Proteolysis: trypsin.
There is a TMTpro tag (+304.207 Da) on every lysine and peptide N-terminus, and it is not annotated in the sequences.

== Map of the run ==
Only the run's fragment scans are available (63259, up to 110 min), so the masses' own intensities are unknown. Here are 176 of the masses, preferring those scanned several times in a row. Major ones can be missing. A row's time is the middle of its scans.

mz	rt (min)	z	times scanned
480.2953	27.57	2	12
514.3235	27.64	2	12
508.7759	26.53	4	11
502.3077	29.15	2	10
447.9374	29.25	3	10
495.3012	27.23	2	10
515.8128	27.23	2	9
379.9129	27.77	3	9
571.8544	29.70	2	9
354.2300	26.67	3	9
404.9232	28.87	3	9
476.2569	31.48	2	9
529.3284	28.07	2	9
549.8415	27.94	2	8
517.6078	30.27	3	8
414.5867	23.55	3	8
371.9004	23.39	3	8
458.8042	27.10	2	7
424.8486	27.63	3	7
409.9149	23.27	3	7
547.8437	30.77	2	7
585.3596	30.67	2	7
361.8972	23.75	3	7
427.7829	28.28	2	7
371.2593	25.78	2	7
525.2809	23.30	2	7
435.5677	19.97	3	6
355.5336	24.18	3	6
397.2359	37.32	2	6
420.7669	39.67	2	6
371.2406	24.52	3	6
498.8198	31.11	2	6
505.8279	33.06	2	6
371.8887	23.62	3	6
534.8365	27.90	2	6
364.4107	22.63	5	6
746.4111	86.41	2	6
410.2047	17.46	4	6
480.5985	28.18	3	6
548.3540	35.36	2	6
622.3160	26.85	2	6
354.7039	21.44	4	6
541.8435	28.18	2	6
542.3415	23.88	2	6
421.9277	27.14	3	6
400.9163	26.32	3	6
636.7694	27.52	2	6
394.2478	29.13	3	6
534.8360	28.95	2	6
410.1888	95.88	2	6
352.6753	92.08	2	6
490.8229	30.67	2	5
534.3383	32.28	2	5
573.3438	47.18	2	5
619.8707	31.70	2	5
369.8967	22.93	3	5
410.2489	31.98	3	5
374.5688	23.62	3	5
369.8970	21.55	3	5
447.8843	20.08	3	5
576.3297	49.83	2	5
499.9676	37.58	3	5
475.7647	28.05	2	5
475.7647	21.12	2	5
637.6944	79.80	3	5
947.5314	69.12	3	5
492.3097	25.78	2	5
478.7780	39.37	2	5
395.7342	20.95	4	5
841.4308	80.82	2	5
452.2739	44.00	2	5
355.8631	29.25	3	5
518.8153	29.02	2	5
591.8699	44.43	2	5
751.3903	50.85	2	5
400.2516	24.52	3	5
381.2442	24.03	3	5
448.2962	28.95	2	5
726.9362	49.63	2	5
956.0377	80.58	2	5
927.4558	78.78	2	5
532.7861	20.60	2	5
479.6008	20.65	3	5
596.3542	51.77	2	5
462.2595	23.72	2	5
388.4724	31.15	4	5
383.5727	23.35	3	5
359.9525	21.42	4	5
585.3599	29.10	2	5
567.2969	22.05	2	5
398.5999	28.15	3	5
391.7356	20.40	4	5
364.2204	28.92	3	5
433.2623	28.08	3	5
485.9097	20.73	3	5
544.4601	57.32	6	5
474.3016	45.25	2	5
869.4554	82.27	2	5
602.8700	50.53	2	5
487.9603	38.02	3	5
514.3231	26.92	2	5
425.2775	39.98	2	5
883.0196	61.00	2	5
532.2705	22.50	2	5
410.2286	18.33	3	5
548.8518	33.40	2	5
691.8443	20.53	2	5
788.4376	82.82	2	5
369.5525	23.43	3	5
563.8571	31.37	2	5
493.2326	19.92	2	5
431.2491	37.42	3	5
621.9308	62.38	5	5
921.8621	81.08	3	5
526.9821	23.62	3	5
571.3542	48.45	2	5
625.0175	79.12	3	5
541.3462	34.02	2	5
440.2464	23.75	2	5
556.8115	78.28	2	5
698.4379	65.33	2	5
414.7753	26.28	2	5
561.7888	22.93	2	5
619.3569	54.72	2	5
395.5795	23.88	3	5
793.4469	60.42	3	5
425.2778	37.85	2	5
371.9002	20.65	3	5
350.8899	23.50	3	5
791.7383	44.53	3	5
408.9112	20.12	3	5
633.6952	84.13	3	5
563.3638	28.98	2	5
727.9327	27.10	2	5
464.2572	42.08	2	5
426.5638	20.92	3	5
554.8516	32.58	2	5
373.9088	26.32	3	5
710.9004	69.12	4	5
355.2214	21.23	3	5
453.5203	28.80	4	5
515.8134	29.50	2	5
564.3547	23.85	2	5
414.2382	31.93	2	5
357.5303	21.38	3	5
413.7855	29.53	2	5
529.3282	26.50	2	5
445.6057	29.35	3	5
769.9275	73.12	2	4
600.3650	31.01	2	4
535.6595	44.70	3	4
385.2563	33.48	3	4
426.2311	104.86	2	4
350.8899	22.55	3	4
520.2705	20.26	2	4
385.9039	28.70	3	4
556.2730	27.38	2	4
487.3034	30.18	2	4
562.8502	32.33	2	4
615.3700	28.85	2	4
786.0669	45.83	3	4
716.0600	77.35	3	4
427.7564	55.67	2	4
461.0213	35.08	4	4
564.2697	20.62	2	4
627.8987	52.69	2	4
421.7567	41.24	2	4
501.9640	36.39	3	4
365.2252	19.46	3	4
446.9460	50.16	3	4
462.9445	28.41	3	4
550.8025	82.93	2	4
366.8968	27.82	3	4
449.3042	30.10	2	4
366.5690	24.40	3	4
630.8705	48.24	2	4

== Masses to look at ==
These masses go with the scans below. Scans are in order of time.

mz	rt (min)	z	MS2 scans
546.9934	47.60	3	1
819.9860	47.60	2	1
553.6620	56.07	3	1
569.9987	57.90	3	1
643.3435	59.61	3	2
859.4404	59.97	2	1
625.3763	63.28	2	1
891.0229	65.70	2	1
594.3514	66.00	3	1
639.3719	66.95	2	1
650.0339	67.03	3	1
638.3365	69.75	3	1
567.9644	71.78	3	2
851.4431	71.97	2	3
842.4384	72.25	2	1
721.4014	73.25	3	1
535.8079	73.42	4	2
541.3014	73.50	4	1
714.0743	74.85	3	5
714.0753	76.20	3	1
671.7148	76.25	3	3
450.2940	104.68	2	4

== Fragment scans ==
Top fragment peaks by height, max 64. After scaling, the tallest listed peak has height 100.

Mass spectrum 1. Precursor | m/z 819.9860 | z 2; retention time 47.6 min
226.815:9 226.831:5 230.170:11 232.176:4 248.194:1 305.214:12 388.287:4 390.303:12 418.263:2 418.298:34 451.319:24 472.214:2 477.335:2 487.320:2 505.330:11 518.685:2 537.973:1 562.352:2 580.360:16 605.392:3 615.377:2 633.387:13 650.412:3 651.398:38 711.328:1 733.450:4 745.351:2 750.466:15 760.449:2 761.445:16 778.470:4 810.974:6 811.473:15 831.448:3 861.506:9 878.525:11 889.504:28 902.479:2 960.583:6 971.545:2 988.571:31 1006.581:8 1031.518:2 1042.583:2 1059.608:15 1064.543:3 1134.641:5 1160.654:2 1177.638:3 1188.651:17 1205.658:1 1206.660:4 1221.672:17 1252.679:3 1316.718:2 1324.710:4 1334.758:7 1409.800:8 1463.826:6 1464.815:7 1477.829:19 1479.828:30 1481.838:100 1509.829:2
Explained peaks:
m/z 305.214: tag ion
m/z 390.303: a1
m/z 418.298: b1
m/z 451.319: y1
m/z 472.214: int(SQQQ)
m/z 477.335: a2
m/z 487.320: b2-H2O
m/z 505.330: b2
m/z 562.352: y2-H2O
m/z 580.360: y2
m/z 605.392: a3
m/z 615.377: b3-H2O
m/z 633.387: b3
m/z 651.398: y3
m/z 733.450: a4
m/z 750.466: y4
m/z 761.445: b4
m/z 810.974: precursor-H2O^2
m/z 811.473: precursor-NH3^2
m/z 861.506: y5-NH3
m/z 878.525: y5
m/z 889.504: b5
m/z 960.583: a6
m/z 971.545: b6-NH3
m/z 988.571: b6
m/z 1006.581: y6
m/z 1042.583: b7-NH3
m/z 1059.608: b7
m/z 1134.641: y7
m/z 1160.654: a8
m/z 1188.651: b8
m/z 1221.672: y8
Ranked matches:
- LSQQQVAEK (99%)

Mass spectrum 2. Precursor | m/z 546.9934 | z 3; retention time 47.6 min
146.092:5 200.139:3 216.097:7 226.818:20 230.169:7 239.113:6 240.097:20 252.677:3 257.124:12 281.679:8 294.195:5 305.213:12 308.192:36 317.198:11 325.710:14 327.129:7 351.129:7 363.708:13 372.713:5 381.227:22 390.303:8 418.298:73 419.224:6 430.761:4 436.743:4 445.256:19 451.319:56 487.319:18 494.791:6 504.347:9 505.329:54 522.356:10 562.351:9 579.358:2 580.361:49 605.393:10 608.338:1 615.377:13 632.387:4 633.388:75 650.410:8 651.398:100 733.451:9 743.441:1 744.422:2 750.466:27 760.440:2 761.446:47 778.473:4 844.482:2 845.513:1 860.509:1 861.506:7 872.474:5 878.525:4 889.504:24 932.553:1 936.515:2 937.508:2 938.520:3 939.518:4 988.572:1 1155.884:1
Same neutral mass as scan 1, at another charge and at about the same time. The peaks in common include scan 1's b4, b5, b6, y1, y2, y3, y4 and y5.
Explained peaks:
m/z 216.097: int(SQ)
m/z 257.124: int(QQ)
m/z 281.679: y2-H2O^2
m/z 305.213: tag ion
m/z 317.198: y3-H2O^2
m/z 390.303: a1
m/z 418.298: b1
m/z 430.761: y5-H2O^2
m/z 451.319: y1
m/z 487.319: b2-H2O
m/z 494.791: y6-H2O^2
m/z 505.329: b2
m/z 562.351: y2-H2O
m/z 580.361: y2
m/z 605.393: a3
m/z 615.377: b3-H2O
m/z 633.388: b3
m/z 651.398: y3
m/z 733.451: a4
m/z 743.441: b4-H2O
m/z 744.422: b4-NH3
m/z 750.466: y4
m/z 761.446: b4
m/z 860.509: y5-H2O
m/z 861.506: y5-NH3
m/z 872.474: b5-NH3
m/z 878.525: y5
m/z 889.504: b5
m/z 988.572: b6
Ranked matches:
- LSQQQVAEK (99%)

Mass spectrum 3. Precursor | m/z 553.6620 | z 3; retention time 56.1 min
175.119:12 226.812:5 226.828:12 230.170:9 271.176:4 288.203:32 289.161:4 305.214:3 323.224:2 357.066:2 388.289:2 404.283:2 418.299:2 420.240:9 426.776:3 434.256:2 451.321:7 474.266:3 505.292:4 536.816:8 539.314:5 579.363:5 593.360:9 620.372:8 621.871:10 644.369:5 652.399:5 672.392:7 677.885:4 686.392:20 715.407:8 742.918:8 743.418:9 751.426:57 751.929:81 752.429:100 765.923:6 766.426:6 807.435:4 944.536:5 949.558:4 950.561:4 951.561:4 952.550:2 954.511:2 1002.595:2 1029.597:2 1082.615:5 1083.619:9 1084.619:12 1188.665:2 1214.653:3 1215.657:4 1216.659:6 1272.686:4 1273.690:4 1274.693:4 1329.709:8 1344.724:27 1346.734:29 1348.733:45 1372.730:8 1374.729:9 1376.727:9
Explained peaks:
m/z 175.119: y1
m/z 271.176: y2-NH3
m/z 288.203: y2
m/z 305.214: tag ion
m/z 420.240: b1
m/z 426.776: b2^2
m/z 474.266: y4
m/z 536.816: b4^2
m/z 593.360: b5^2
m/z 620.372: y8^2
m/z 621.871: b6^2
m/z 644.369: y6
m/z 686.392: b7^2
m/z 807.435: y7
Ranked matches:
- DKYGIGELR (99%)

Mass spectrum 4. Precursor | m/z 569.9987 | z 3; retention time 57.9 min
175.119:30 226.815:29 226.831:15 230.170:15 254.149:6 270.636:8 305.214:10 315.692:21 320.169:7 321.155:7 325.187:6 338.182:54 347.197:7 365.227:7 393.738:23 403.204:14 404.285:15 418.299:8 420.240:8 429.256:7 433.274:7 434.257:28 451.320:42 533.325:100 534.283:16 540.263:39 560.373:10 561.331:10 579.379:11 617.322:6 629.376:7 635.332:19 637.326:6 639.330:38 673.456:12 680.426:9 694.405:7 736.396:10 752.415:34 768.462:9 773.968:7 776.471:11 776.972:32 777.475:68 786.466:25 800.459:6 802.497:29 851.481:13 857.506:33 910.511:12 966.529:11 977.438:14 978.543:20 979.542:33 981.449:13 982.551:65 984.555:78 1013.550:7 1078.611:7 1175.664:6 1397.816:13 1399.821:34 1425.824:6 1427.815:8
Explained peaks:
m/z 175.119: y1
m/z 254.149: int(PVG)
m/z 270.636: y4^2
m/z 305.214: tag ion
m/z 320.169: y5^2
m/z 325.187: int(PVGA)
m/z 403.204: y3
m/z 434.257: b1
m/z 533.325: b2
m/z 540.263: y4
m/z 639.330: y5
m/z 752.415: y6
m/z 768.462: b5-H2O
m/z 786.466: b5
m/z 851.481: y7
m/z 857.506: b6
m/z 979.542: y9
m/z 1078.611: y10
m/z 1175.664: y11
Ranked matches:
- EVPVGAVLVHNNR (99%)
Probably co-isolated: VVGLEYR (2+, m/z 570.34): y2 338.182, b3 560.373, y5 637.326, b4 673.456, y6 736.396, b5 802.497

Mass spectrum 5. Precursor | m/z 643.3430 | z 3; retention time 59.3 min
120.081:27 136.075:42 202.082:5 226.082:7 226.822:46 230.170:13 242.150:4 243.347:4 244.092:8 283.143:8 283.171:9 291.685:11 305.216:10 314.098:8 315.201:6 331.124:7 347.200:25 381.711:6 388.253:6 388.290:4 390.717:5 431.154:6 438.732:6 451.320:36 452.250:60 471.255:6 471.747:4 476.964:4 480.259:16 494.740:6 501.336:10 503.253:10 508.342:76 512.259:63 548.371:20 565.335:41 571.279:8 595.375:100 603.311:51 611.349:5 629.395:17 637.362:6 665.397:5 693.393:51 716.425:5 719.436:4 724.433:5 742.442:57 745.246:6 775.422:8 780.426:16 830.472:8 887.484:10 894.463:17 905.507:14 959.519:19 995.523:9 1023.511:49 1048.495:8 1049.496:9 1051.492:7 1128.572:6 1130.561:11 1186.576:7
Explained peaks:
m/z 120.081: immonium F
m/z 136.075: immonium Y
m/z 202.082: int(SN)
m/z 226.082: int(NE-H2O)
m/z 242.150: int(LQ)
m/z 244.092: int(NE)
m/z 305.216: tag ion
m/z 331.124: int(SNE)
m/z 451.320: y1
m/z 452.250: b1
m/z 501.336: b2-CH4SO
m/z 508.342: y2
m/z 565.335: b2
m/z 595.375: y3
m/z 629.395: b3-CH4SO
m/z 665.397: a3
m/z 693.393: b3
m/z 716.425: b4-CH4SO
m/z 724.433: y4-H2O
m/z 742.442: y4
m/z 780.426: b4
m/z 830.472: b5-CH4SO
m/z 894.463: b5
m/z 905.507: y5
m/z 959.519: b6-CH4SO
m/z 995.523: a6
m/z 1023.511: b6
m/z 1186.576: b7
Ranked matches:
- M(+15.99)LQSNEYFSGK (99%)

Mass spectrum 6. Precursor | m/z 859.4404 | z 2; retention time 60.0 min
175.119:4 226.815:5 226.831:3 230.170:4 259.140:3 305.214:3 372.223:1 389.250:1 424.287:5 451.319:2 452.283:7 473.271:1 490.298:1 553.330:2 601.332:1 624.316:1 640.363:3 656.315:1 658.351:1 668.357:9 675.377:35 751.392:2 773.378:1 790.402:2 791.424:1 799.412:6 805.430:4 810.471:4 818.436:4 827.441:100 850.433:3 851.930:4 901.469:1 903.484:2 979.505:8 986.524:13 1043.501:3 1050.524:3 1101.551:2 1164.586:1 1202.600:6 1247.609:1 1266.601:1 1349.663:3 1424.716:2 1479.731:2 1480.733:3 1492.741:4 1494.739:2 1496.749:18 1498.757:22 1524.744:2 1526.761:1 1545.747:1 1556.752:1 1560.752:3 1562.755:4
Explained peaks:
m/z 175.119: y1
m/z 259.140: y2-NH3
m/z 305.214: tag ion
m/z 372.223: y3-NH3
m/z 389.250: y3
m/z 424.287: a1
m/z 452.283: b1
m/z 473.271: y4-NH3
m/z 490.298: y4
m/z 553.330: b2
m/z 601.332: y5-NH3
m/z 640.363: a3
m/z 658.351: y6-NH3
m/z 668.357: b3
m/z 675.377: y6
m/z 751.392: b4-CH4SO
m/z 773.378: y7-NH3
m/z 790.402: y7
m/z 827.441: precursor-CH4SO^2
m/z 850.433: precursor-H2O^2
m/z 903.484: y8
m/z 979.505: b6-CH4SO
m/z 986.524: y9-CH4SO
m/z 1043.501: b6
m/z 1050.524: y9
m/z 1101.551: y10-CH4SO
m/z 1164.586: b8-CH4SO
m/z 1202.600: y11-CH4SO
m/z 1266.601: y11
m/z 1424.716: b10-H2O
Ranked matches:
- FTDM(+15.99)IDGQTITR (99%)

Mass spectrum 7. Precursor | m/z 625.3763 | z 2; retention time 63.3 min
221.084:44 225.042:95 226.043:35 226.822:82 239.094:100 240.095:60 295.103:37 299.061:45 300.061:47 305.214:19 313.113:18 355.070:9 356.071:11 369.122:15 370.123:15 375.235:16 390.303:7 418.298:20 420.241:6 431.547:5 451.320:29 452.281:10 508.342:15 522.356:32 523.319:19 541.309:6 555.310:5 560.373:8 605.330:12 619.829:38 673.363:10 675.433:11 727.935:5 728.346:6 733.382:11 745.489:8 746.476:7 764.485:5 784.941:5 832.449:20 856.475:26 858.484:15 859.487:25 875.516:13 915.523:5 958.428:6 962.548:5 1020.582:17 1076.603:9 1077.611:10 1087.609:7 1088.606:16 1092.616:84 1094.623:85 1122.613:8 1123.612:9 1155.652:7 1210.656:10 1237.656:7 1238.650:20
Explained peaks:
m/z 305.214: tag ion
m/z 375.235: y3
m/z 390.303: a1
m/z 418.298: b1
m/z 675.433: b4
m/z 733.382: y7
m/z 746.476: b5
m/z 832.449: y8
m/z 875.516: b6
m/z 962.548: b7
Ranked matches:
- IVSAAESLR (90%)

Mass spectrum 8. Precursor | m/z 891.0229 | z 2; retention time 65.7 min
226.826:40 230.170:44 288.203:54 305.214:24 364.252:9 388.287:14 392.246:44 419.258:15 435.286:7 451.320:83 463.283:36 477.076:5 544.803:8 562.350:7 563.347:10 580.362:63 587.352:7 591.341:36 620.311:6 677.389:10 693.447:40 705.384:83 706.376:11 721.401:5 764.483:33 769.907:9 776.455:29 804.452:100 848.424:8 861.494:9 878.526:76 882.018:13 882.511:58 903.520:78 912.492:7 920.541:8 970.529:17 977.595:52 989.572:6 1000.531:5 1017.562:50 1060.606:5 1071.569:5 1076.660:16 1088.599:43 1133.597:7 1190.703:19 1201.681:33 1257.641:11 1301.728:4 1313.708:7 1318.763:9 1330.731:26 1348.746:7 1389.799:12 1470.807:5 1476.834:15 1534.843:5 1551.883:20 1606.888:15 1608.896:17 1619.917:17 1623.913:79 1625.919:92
Explained peaks:
m/z 305.214: tag ion
m/z 364.252: a1
m/z 392.246: b1
m/z 435.286: a2
m/z 451.320: y1
m/z 463.283: b2
m/z 562.350: y2-H2O
m/z 563.347: a3
m/z 580.362: y2
m/z 591.341: b3
m/z 677.389: a4
m/z 693.447: y3
m/z 705.384: b4
m/z 764.483: y4
m/z 776.455: a5
m/z 804.452: b5
m/z 861.494: y5-NH3
m/z 878.526: y5
m/z 882.018: precursor-H2O^2
m/z 882.511: precursor-NH3^2
m/z 903.520: b6
m/z 977.595: y6
m/z 989.572: a7
m/z 1000.531: b7-NH3
m/z 1017.562: b7
m/z 1060.606: a8
m/z 1071.569: b8-NH3
m/z 1076.660: y7
m/z 1088.599: b8
m/z 1190.703: y8
m/z 1201.681: b9
m/z 1301.728: y9-NH3
m/z 1313.708: b10-NH3
m/z 1318.763: y9
m/z 1330.731: b10
m/z 1389.799: y10
Ranked matches:
- SAQNVVNALEK (99%)

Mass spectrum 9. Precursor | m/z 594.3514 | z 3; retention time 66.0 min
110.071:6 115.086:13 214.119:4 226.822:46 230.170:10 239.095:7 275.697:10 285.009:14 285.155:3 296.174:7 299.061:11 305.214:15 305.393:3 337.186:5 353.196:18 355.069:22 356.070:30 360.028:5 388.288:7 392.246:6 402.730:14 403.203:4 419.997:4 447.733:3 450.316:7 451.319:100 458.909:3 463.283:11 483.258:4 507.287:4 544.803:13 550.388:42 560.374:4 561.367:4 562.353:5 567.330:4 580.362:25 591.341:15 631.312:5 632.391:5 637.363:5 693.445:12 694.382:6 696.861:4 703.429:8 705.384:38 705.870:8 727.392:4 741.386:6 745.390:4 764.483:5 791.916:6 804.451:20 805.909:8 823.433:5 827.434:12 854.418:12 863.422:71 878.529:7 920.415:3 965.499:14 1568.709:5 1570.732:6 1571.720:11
Same neutral mass as scan 8, at another charge and at about the same time. Recurring here: scan 8's b3, b4, b5, y1, y2, y3, y4 and y5.
Explained peaks:
m/z 285.155: int(VNA)
m/z 305.214: tag ion
m/z 392.246: b1
m/z 451.319: y1
m/z 463.283: b2
m/z 562.353: y2-H2O
m/z 580.362: y2
m/z 591.341: b3
m/z 693.445: y3
m/z 705.384: b4
m/z 764.483: y4
m/z 804.451: b5
m/z 878.529: y5
Ranked matches:
- SAQNVVNALEK (99%)

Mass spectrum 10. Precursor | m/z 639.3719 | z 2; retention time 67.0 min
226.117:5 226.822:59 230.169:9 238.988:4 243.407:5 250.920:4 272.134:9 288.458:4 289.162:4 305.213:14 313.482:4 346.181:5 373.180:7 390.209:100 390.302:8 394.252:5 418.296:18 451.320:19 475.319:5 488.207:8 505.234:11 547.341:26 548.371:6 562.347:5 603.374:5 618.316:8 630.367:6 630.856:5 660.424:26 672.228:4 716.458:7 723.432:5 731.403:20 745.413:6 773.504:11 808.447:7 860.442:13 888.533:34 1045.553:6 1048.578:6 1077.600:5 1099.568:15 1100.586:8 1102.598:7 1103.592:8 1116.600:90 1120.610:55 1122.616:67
Explained peaks:
m/z 272.134: y2-NH3
m/z 289.162: y2
m/z 305.213: tag ion
m/z 373.180: y3-NH3
m/z 390.209: y3
m/z 390.302: a1
m/z 418.296: b1
m/z 488.207: y4-NH3
m/z 505.234: y4
m/z 547.341: b2
m/z 618.316: y5
m/z 630.367: precursor-H2O^2
m/z 630.856: precursor-NH3^2
m/z 660.424: b3
m/z 731.403: y6
m/z 773.504: b4
m/z 860.442: y7
m/z 888.533: b5
Ranked matches:
- IELLDTNR (99%)

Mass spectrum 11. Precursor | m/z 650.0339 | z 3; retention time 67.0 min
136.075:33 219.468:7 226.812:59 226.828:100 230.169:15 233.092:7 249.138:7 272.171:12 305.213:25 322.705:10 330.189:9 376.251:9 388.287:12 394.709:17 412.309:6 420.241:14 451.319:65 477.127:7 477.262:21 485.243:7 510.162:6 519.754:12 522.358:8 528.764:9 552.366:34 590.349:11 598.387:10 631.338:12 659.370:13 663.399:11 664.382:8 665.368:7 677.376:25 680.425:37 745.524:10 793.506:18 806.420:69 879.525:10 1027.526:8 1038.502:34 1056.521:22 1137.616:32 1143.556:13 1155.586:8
Explained peaks:
m/z 136.075: immonium Y
m/z 305.213: tag ion
m/z 451.319: y1
m/z 477.262: b2
m/z 552.366: y2
m/z 590.349: b3
m/z 659.370: b4-H2O
m/z 663.399: y3-NH3
m/z 677.376: b4
m/z 680.425: y3
m/z 793.506: y4
m/z 806.420: b5
m/z 1038.502: b7-H2O
m/z 1056.521: b7
m/z 1155.586: b8
Ranked matches:
- GDLSEYSVIQTK (99%)

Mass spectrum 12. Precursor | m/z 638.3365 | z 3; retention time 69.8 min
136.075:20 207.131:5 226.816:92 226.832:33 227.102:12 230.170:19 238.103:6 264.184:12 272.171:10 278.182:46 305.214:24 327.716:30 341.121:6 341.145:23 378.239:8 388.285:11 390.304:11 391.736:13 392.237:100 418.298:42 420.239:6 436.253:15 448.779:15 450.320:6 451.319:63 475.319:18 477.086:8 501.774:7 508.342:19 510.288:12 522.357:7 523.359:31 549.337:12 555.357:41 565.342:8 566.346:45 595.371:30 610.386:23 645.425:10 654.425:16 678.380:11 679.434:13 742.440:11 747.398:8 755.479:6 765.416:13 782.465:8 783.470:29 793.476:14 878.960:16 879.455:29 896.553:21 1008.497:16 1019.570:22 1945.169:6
Against scan 5, this peptide measures about 15.02 Da lighter. Recurring here: that scan's y1, y2, y3 and y4. Shifted by that mass: scan 5's b3 to 678.380, b4 to 765.416, b5 to 879.455, b6 to 1008.497.
Explained peaks:
m/z 136.075: immonium Y
m/z 305.214: tag ion
m/z 436.253: b1
m/z 451.319: y1
m/z 508.342: y2
m/z 549.337: b2
m/z 595.371: y3
m/z 678.380: b3
m/z 742.440: y4
m/z 747.398: b4-H2O
m/z 765.416: b4
m/z 879.455: b5
m/z 1008.497: b6
Ranked matches:
- MLQ(+0.98)SNEYFSGK (99%)

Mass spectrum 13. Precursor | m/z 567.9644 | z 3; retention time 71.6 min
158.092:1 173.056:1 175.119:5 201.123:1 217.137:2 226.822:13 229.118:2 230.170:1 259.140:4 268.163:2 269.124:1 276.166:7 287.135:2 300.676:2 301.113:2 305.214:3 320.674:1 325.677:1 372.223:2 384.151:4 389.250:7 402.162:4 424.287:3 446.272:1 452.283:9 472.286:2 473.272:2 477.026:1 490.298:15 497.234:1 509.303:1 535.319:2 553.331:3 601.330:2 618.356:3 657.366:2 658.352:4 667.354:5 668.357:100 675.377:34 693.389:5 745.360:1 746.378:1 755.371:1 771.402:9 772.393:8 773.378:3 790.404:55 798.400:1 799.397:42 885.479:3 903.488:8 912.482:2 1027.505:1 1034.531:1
Against scan 6, the neutral mass is about 15.99 Da lighter. Recurring here: scan 6's b2, b3, y1, y3, y4, y6, y7 and y8. Shifted by that mass: that scan's b6 to 1027.505, y9 to 1034.531.
Explained peaks:
m/z 158.092: y1-NH3
m/z 173.056: int(DG)
m/z 175.119: y1
m/z 201.123: int(ID-CO)
m/z 229.118: int(ID)
m/z 259.140: y2-NH3
m/z 269.124: int(GQT-H2O)
m/z 276.166: y2
m/z 287.135: int(GQT)
m/z 300.676: y5-H2O^2
m/z 301.113: int(DGQ)
m/z 305.214: tag ion
m/z 372.223: y3-NH3
m/z 389.250: y3
m/z 402.162: int(DGQT)
m/z 424.287: a1
m/z 452.283: b1
m/z 472.286: y4-H2O
m/z 473.272: y4-NH3
m/z 490.298: y4
m/z 535.319: b2-H2O
m/z 553.331: b2
m/z 601.330: y5-NH3
m/z 618.356: y5
m/z 657.366: y6-H2O
m/z 658.352: y6-NH3
m/z 668.357: b3
m/z 675.377: y6
m/z 771.402: a4
m/z 772.393: y7-H2O
m/z 773.378: y7-NH3
m/z 790.404: y7
m/z 799.397: b4
m/z 885.479: y8-H2O
m/z 903.488: y8
m/z 912.482: b5
m/z 1027.505: b6
m/z 1034.531: y9
Ranked matches:
- FTDMIDGQTITR (99%)

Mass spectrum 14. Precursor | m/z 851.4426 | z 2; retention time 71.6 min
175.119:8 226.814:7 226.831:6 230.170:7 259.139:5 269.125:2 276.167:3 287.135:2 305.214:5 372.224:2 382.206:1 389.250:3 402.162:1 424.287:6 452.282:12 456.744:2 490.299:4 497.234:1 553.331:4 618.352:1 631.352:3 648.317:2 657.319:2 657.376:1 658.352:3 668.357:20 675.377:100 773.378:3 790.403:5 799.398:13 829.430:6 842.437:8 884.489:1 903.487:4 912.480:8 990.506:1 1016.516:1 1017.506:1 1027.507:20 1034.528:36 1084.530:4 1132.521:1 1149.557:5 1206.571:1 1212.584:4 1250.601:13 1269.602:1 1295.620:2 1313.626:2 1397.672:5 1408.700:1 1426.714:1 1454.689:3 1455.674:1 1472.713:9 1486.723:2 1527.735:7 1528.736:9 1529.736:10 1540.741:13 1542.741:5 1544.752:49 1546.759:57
The same neutral mass as scan 13, in a different charge state and at about the same time. Shared peaks include scan 13's y2, y3, y4, y5, y6, y7, y8 and y9.
Explained peaks:
m/z 175.119: y1
m/z 259.139: y2-NH3
m/z 269.125: int(GQT-H2O)
m/z 276.167: y2
m/z 287.135: int(GQT)
m/z 305.214: tag ion
m/z 372.224: y3-NH3
m/z 389.250: y3
m/z 402.162: int(DGQT)
m/z 424.287: a1
m/z 452.282: b1
m/z 490.299: y4
m/z 553.331: b2
m/z 618.352: y5
m/z 658.352: y6-NH3
m/z 668.357: b3
m/z 675.377: y6
m/z 773.378: y7-NH3
m/z 790.403: y7
m/z 799.398: b4
m/z 842.437: precursor-H2O^2
m/z 884.489: a5
m/z 903.487: y8
m/z 912.480: b5
m/z 1016.516: y9-H2O
m/z 1017.506: y9-NH3
m/z 1027.507: b6
m/z 1034.528: y9
m/z 1084.530: b7
m/z 1132.521: y10-NH3
m/z 1149.557: y10
m/z 1212.584: b8
m/z 1250.601: y11
m/z 1295.620: b9-H2O
m/z 1313.626: b9
m/z 1408.700: b10-H2O
m/z 1426.714: b10
Ranked matches:
- FTDMIDGQTITR (99%)

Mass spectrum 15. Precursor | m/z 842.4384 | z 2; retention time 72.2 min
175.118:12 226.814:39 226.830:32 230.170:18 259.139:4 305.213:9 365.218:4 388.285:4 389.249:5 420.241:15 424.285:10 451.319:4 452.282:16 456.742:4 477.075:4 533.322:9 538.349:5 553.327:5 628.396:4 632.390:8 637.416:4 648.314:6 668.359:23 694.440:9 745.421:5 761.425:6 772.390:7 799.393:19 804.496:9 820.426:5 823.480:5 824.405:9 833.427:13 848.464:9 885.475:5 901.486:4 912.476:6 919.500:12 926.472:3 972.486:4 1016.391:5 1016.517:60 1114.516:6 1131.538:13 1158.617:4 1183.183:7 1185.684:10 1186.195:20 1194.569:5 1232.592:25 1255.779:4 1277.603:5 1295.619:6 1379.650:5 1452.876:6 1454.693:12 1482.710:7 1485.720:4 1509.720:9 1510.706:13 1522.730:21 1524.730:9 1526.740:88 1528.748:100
Against scan 14, the neutral mass is about 18.01 Da lighter. Shared peaks include scan 14's b1, b2, b3, b4, b5, y1 and y3. Shifted by that mass: scan 14's b8 to 1194.569, b9 to 1295.619, y7 to 772.390, y8 to 885.475, y9 to 1016.517.
Explained peaks:
m/z 175.118: y1
m/z 259.139: y2-NH3
m/z 305.213: tag ion
m/z 389.249: y3
m/z 424.285: a1
m/z 452.282: b1
m/z 553.327: b2
m/z 668.359: b3
m/z 772.390: y7
m/z 799.393: b4
m/z 833.427: precursor-H2O^2
m/z 885.475: y8
m/z 912.476: b5
m/z 1016.517: y9
m/z 1114.516: y10-NH3
m/z 1131.538: y10
m/z 1194.569: b8
m/z 1232.592: y11
m/z 1277.603: b9-H2O
m/z 1295.619: b9
Ranked matches:
- FTDMID(-18.01)GQTITR (80%)
- FTDMIDGQT(-18.01)ITR (5%)

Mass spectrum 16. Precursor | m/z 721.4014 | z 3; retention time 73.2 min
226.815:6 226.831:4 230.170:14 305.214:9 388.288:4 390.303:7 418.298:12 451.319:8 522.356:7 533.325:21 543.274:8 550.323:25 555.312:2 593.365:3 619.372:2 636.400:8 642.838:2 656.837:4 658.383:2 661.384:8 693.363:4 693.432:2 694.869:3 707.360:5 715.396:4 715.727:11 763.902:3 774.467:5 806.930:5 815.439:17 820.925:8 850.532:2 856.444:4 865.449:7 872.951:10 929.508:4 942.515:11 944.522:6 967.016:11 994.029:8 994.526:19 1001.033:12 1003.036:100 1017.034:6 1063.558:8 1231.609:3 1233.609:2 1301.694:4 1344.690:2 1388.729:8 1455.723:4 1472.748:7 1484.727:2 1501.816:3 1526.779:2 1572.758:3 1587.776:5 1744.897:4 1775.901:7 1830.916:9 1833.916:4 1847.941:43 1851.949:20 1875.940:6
Explained peaks: none
Ranked matches: no peptide assigned

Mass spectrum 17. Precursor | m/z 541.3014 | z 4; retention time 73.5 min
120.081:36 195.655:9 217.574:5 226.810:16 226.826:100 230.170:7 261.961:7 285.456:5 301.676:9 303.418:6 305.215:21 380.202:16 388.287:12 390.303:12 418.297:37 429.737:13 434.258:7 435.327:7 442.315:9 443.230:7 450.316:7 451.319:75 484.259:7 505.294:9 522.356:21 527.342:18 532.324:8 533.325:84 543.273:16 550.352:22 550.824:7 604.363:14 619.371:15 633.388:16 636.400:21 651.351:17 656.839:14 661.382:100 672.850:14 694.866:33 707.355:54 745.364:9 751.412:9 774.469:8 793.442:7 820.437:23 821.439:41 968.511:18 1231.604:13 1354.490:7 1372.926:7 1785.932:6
Explained peaks:
m/z 305.215: tag ion
m/z 390.303: a1
m/z 418.297: b1
m/z 451.319: y1
m/z 522.356: y2
m/z 533.325: b2
m/z 619.371: y3-NH3
m/z 633.388: a3
m/z 636.400: y3
m/z 651.351: y9^2
m/z 661.382: b3
m/z 694.866: y10^2
m/z 751.412: y11^2
m/z 774.469: b4
Ranked matches:
- IDQLSSDVQTLNAK and a sodium ion in place of a proton (+21.982 Da), position not fixed by the fragments (90%)

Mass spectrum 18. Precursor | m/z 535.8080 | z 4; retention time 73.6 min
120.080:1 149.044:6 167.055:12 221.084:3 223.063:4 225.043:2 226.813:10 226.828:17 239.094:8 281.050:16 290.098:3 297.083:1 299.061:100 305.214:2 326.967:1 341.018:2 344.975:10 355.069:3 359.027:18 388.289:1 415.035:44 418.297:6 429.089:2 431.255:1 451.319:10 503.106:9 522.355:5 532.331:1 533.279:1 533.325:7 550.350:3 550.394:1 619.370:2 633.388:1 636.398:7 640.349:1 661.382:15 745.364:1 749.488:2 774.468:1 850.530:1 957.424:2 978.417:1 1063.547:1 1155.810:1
Compared with scan 17, the neutral mass is about 21.97 Da lighter. Shared peaks include that scan's b1, b2, b3, b4, y1, y2 and y3.
Explained peaks:
m/z 305.214: tag ion
m/z 418.297: b1
m/z 451.319: y1
m/z 522.355: y2
m/z 533.325: b2
m/z 619.370: y3-NH3
m/z 633.388: a3
m/z 636.398: y3
m/z 661.382: b3
m/z 749.488: y4
m/z 774.468: b4
m/z 850.530: y5
Ranked matches:
- IDQLSSDVQTLNAK (99%)

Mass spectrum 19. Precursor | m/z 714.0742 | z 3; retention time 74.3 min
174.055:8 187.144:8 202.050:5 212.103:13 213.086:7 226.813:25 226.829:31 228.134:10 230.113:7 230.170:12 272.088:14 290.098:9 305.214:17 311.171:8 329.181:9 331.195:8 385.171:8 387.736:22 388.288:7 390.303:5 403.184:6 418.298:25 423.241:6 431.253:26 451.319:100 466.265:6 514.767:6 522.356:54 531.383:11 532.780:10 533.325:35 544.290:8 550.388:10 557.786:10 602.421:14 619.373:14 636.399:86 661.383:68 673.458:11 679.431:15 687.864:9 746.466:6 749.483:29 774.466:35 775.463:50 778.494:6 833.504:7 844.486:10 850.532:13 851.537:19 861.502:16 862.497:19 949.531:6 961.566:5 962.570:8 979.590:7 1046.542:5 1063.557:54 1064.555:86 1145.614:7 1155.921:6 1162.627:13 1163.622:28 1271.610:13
The same neutral mass as scan 18, at another charge. The peaks in common include scan 18's b2, b3, b4, y1, y2, y3, y4 and y5.
Explained peaks:
m/z 212.103: int(QT-H2O)
m/z 228.134: int(VQ)
m/z 230.113: int(QT)
m/z 272.088: int(SSD-H2O)
m/z 290.098: int(SSD)
m/z 305.214: tag ion
m/z 311.171: int(QLS-H2O)
m/z 329.181: int(QLS)
m/z 390.303: a1
m/z 403.184: int(LSSD)
m/z 418.298: b1
m/z 451.319: y1
m/z 522.356: y2
m/z 533.325: b2
m/z 619.373: y3-NH3
m/z 636.399: y3
m/z 661.383: b3
m/z 749.483: y4
m/z 774.466: b4
m/z 833.504: y5-NH3
m/z 850.532: y5
m/z 861.502: b5
m/z 961.566: y6-NH3
m/z 1063.557: b7
m/z 1162.627: b8
Ranked matches:
- IDQLSSDVQTLNAK (99%)

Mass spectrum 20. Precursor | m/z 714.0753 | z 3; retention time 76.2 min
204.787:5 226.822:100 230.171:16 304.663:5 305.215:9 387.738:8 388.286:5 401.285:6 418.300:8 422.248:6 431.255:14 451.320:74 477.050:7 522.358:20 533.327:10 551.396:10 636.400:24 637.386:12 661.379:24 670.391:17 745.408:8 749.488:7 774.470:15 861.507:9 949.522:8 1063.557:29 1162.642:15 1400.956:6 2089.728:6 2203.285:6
The same neutral mass as scan 18, at another charge, but 3 min later. Shared peaks include scan 18's b1, b2, b3, b4, y1, y2, y3 and y4.
Explained peaks:
m/z 305.215: tag ion
m/z 418.300: b1
m/z 451.320: y1
m/z 522.358: y2
m/z 533.327: b2
m/z 636.400: y3
m/z 661.379: b3
m/z 749.488: y4
m/z 774.470: b4
m/z 861.507: b5
m/z 1063.557: b7
m/z 1162.642: b8
Ranked matches:
- IDQLSSDVQTLNAK (99%)

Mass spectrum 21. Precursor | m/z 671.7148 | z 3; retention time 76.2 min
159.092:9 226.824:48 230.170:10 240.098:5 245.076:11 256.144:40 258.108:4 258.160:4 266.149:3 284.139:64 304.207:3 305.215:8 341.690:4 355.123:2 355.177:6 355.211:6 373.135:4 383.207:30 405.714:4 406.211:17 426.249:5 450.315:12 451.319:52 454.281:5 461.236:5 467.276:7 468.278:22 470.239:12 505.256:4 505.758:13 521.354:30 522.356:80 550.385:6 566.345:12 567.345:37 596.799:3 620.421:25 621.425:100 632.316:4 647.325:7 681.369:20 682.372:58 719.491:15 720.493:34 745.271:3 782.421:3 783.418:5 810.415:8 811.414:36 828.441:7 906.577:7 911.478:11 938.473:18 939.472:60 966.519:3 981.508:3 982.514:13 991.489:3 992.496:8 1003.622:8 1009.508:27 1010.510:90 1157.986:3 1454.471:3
Explained peaks:
m/z 159.092: immonium W
m/z 240.098: int(EQ-H2O)
m/z 245.076: int(DE)
m/z 256.144: int(PW-CO)
m/z 258.108: int(EQ)
m/z 284.139: int(PW)
m/z 305.215: tag ion
m/z 355.123: int(DEQ-H2O)
m/z 355.177: int(APW)
m/z 373.135: int(DEQ)
m/z 383.207: int(PWV)
m/z 451.319: y1
m/z 468.278: b1
m/z 522.356: y2
m/z 567.345: b2
m/z 621.425: y3
m/z 682.372: b3
m/z 720.493: y4
m/z 783.418: a4
m/z 811.414: b4
m/z 906.577: y5
m/z 911.478: a5
m/z 939.472: b5
m/z 982.514: a6
m/z 992.496: b6-H2O
m/z 1003.622: y6
m/z 1010.510: b6
Ranked matches:
- YVDEQAPWVVAK (99%)

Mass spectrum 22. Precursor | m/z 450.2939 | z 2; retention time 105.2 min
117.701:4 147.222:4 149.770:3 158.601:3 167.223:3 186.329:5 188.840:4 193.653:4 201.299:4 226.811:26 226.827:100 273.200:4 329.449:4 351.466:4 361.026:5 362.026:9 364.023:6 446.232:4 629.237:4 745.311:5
Explained peaks: none
Ranked matches: none found

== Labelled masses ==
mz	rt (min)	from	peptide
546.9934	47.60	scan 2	LSQQQVAEK
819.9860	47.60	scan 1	LSQQQVAEK
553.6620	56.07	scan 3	DKYGIGELR
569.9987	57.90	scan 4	EVPVGAVLVHNNR
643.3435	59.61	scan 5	M(+15.99)LQSNEYFSGK
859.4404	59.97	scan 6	FTDM(+15.99)IDGQTITR
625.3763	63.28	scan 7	IVSAAESLR
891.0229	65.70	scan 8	SAQNVVNALEK
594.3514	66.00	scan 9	SAQNVVNALEK
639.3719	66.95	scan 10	IELLDTNR
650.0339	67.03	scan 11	GDLSEYSVIQTK
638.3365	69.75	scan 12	MLQ(+0.98)SNEYFSGK
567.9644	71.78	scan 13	FTDMIDGQTITR
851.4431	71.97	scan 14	FTDMIDGQTITR
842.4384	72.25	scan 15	FTDMID(-18.01)GQTITR (site uncertain)
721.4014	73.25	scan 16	unknown
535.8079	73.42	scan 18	IDQLSSDVQTLNAK
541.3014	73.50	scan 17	IDQLSSDVQTLNAK + a sodium ion in place of a proton (+21.982 Da) (site open)
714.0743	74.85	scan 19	IDQLSSDVQTLNAK
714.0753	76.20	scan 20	IDQLSSDVQTLNAK
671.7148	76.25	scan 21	YVDEQAPWVVAK
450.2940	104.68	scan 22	unknown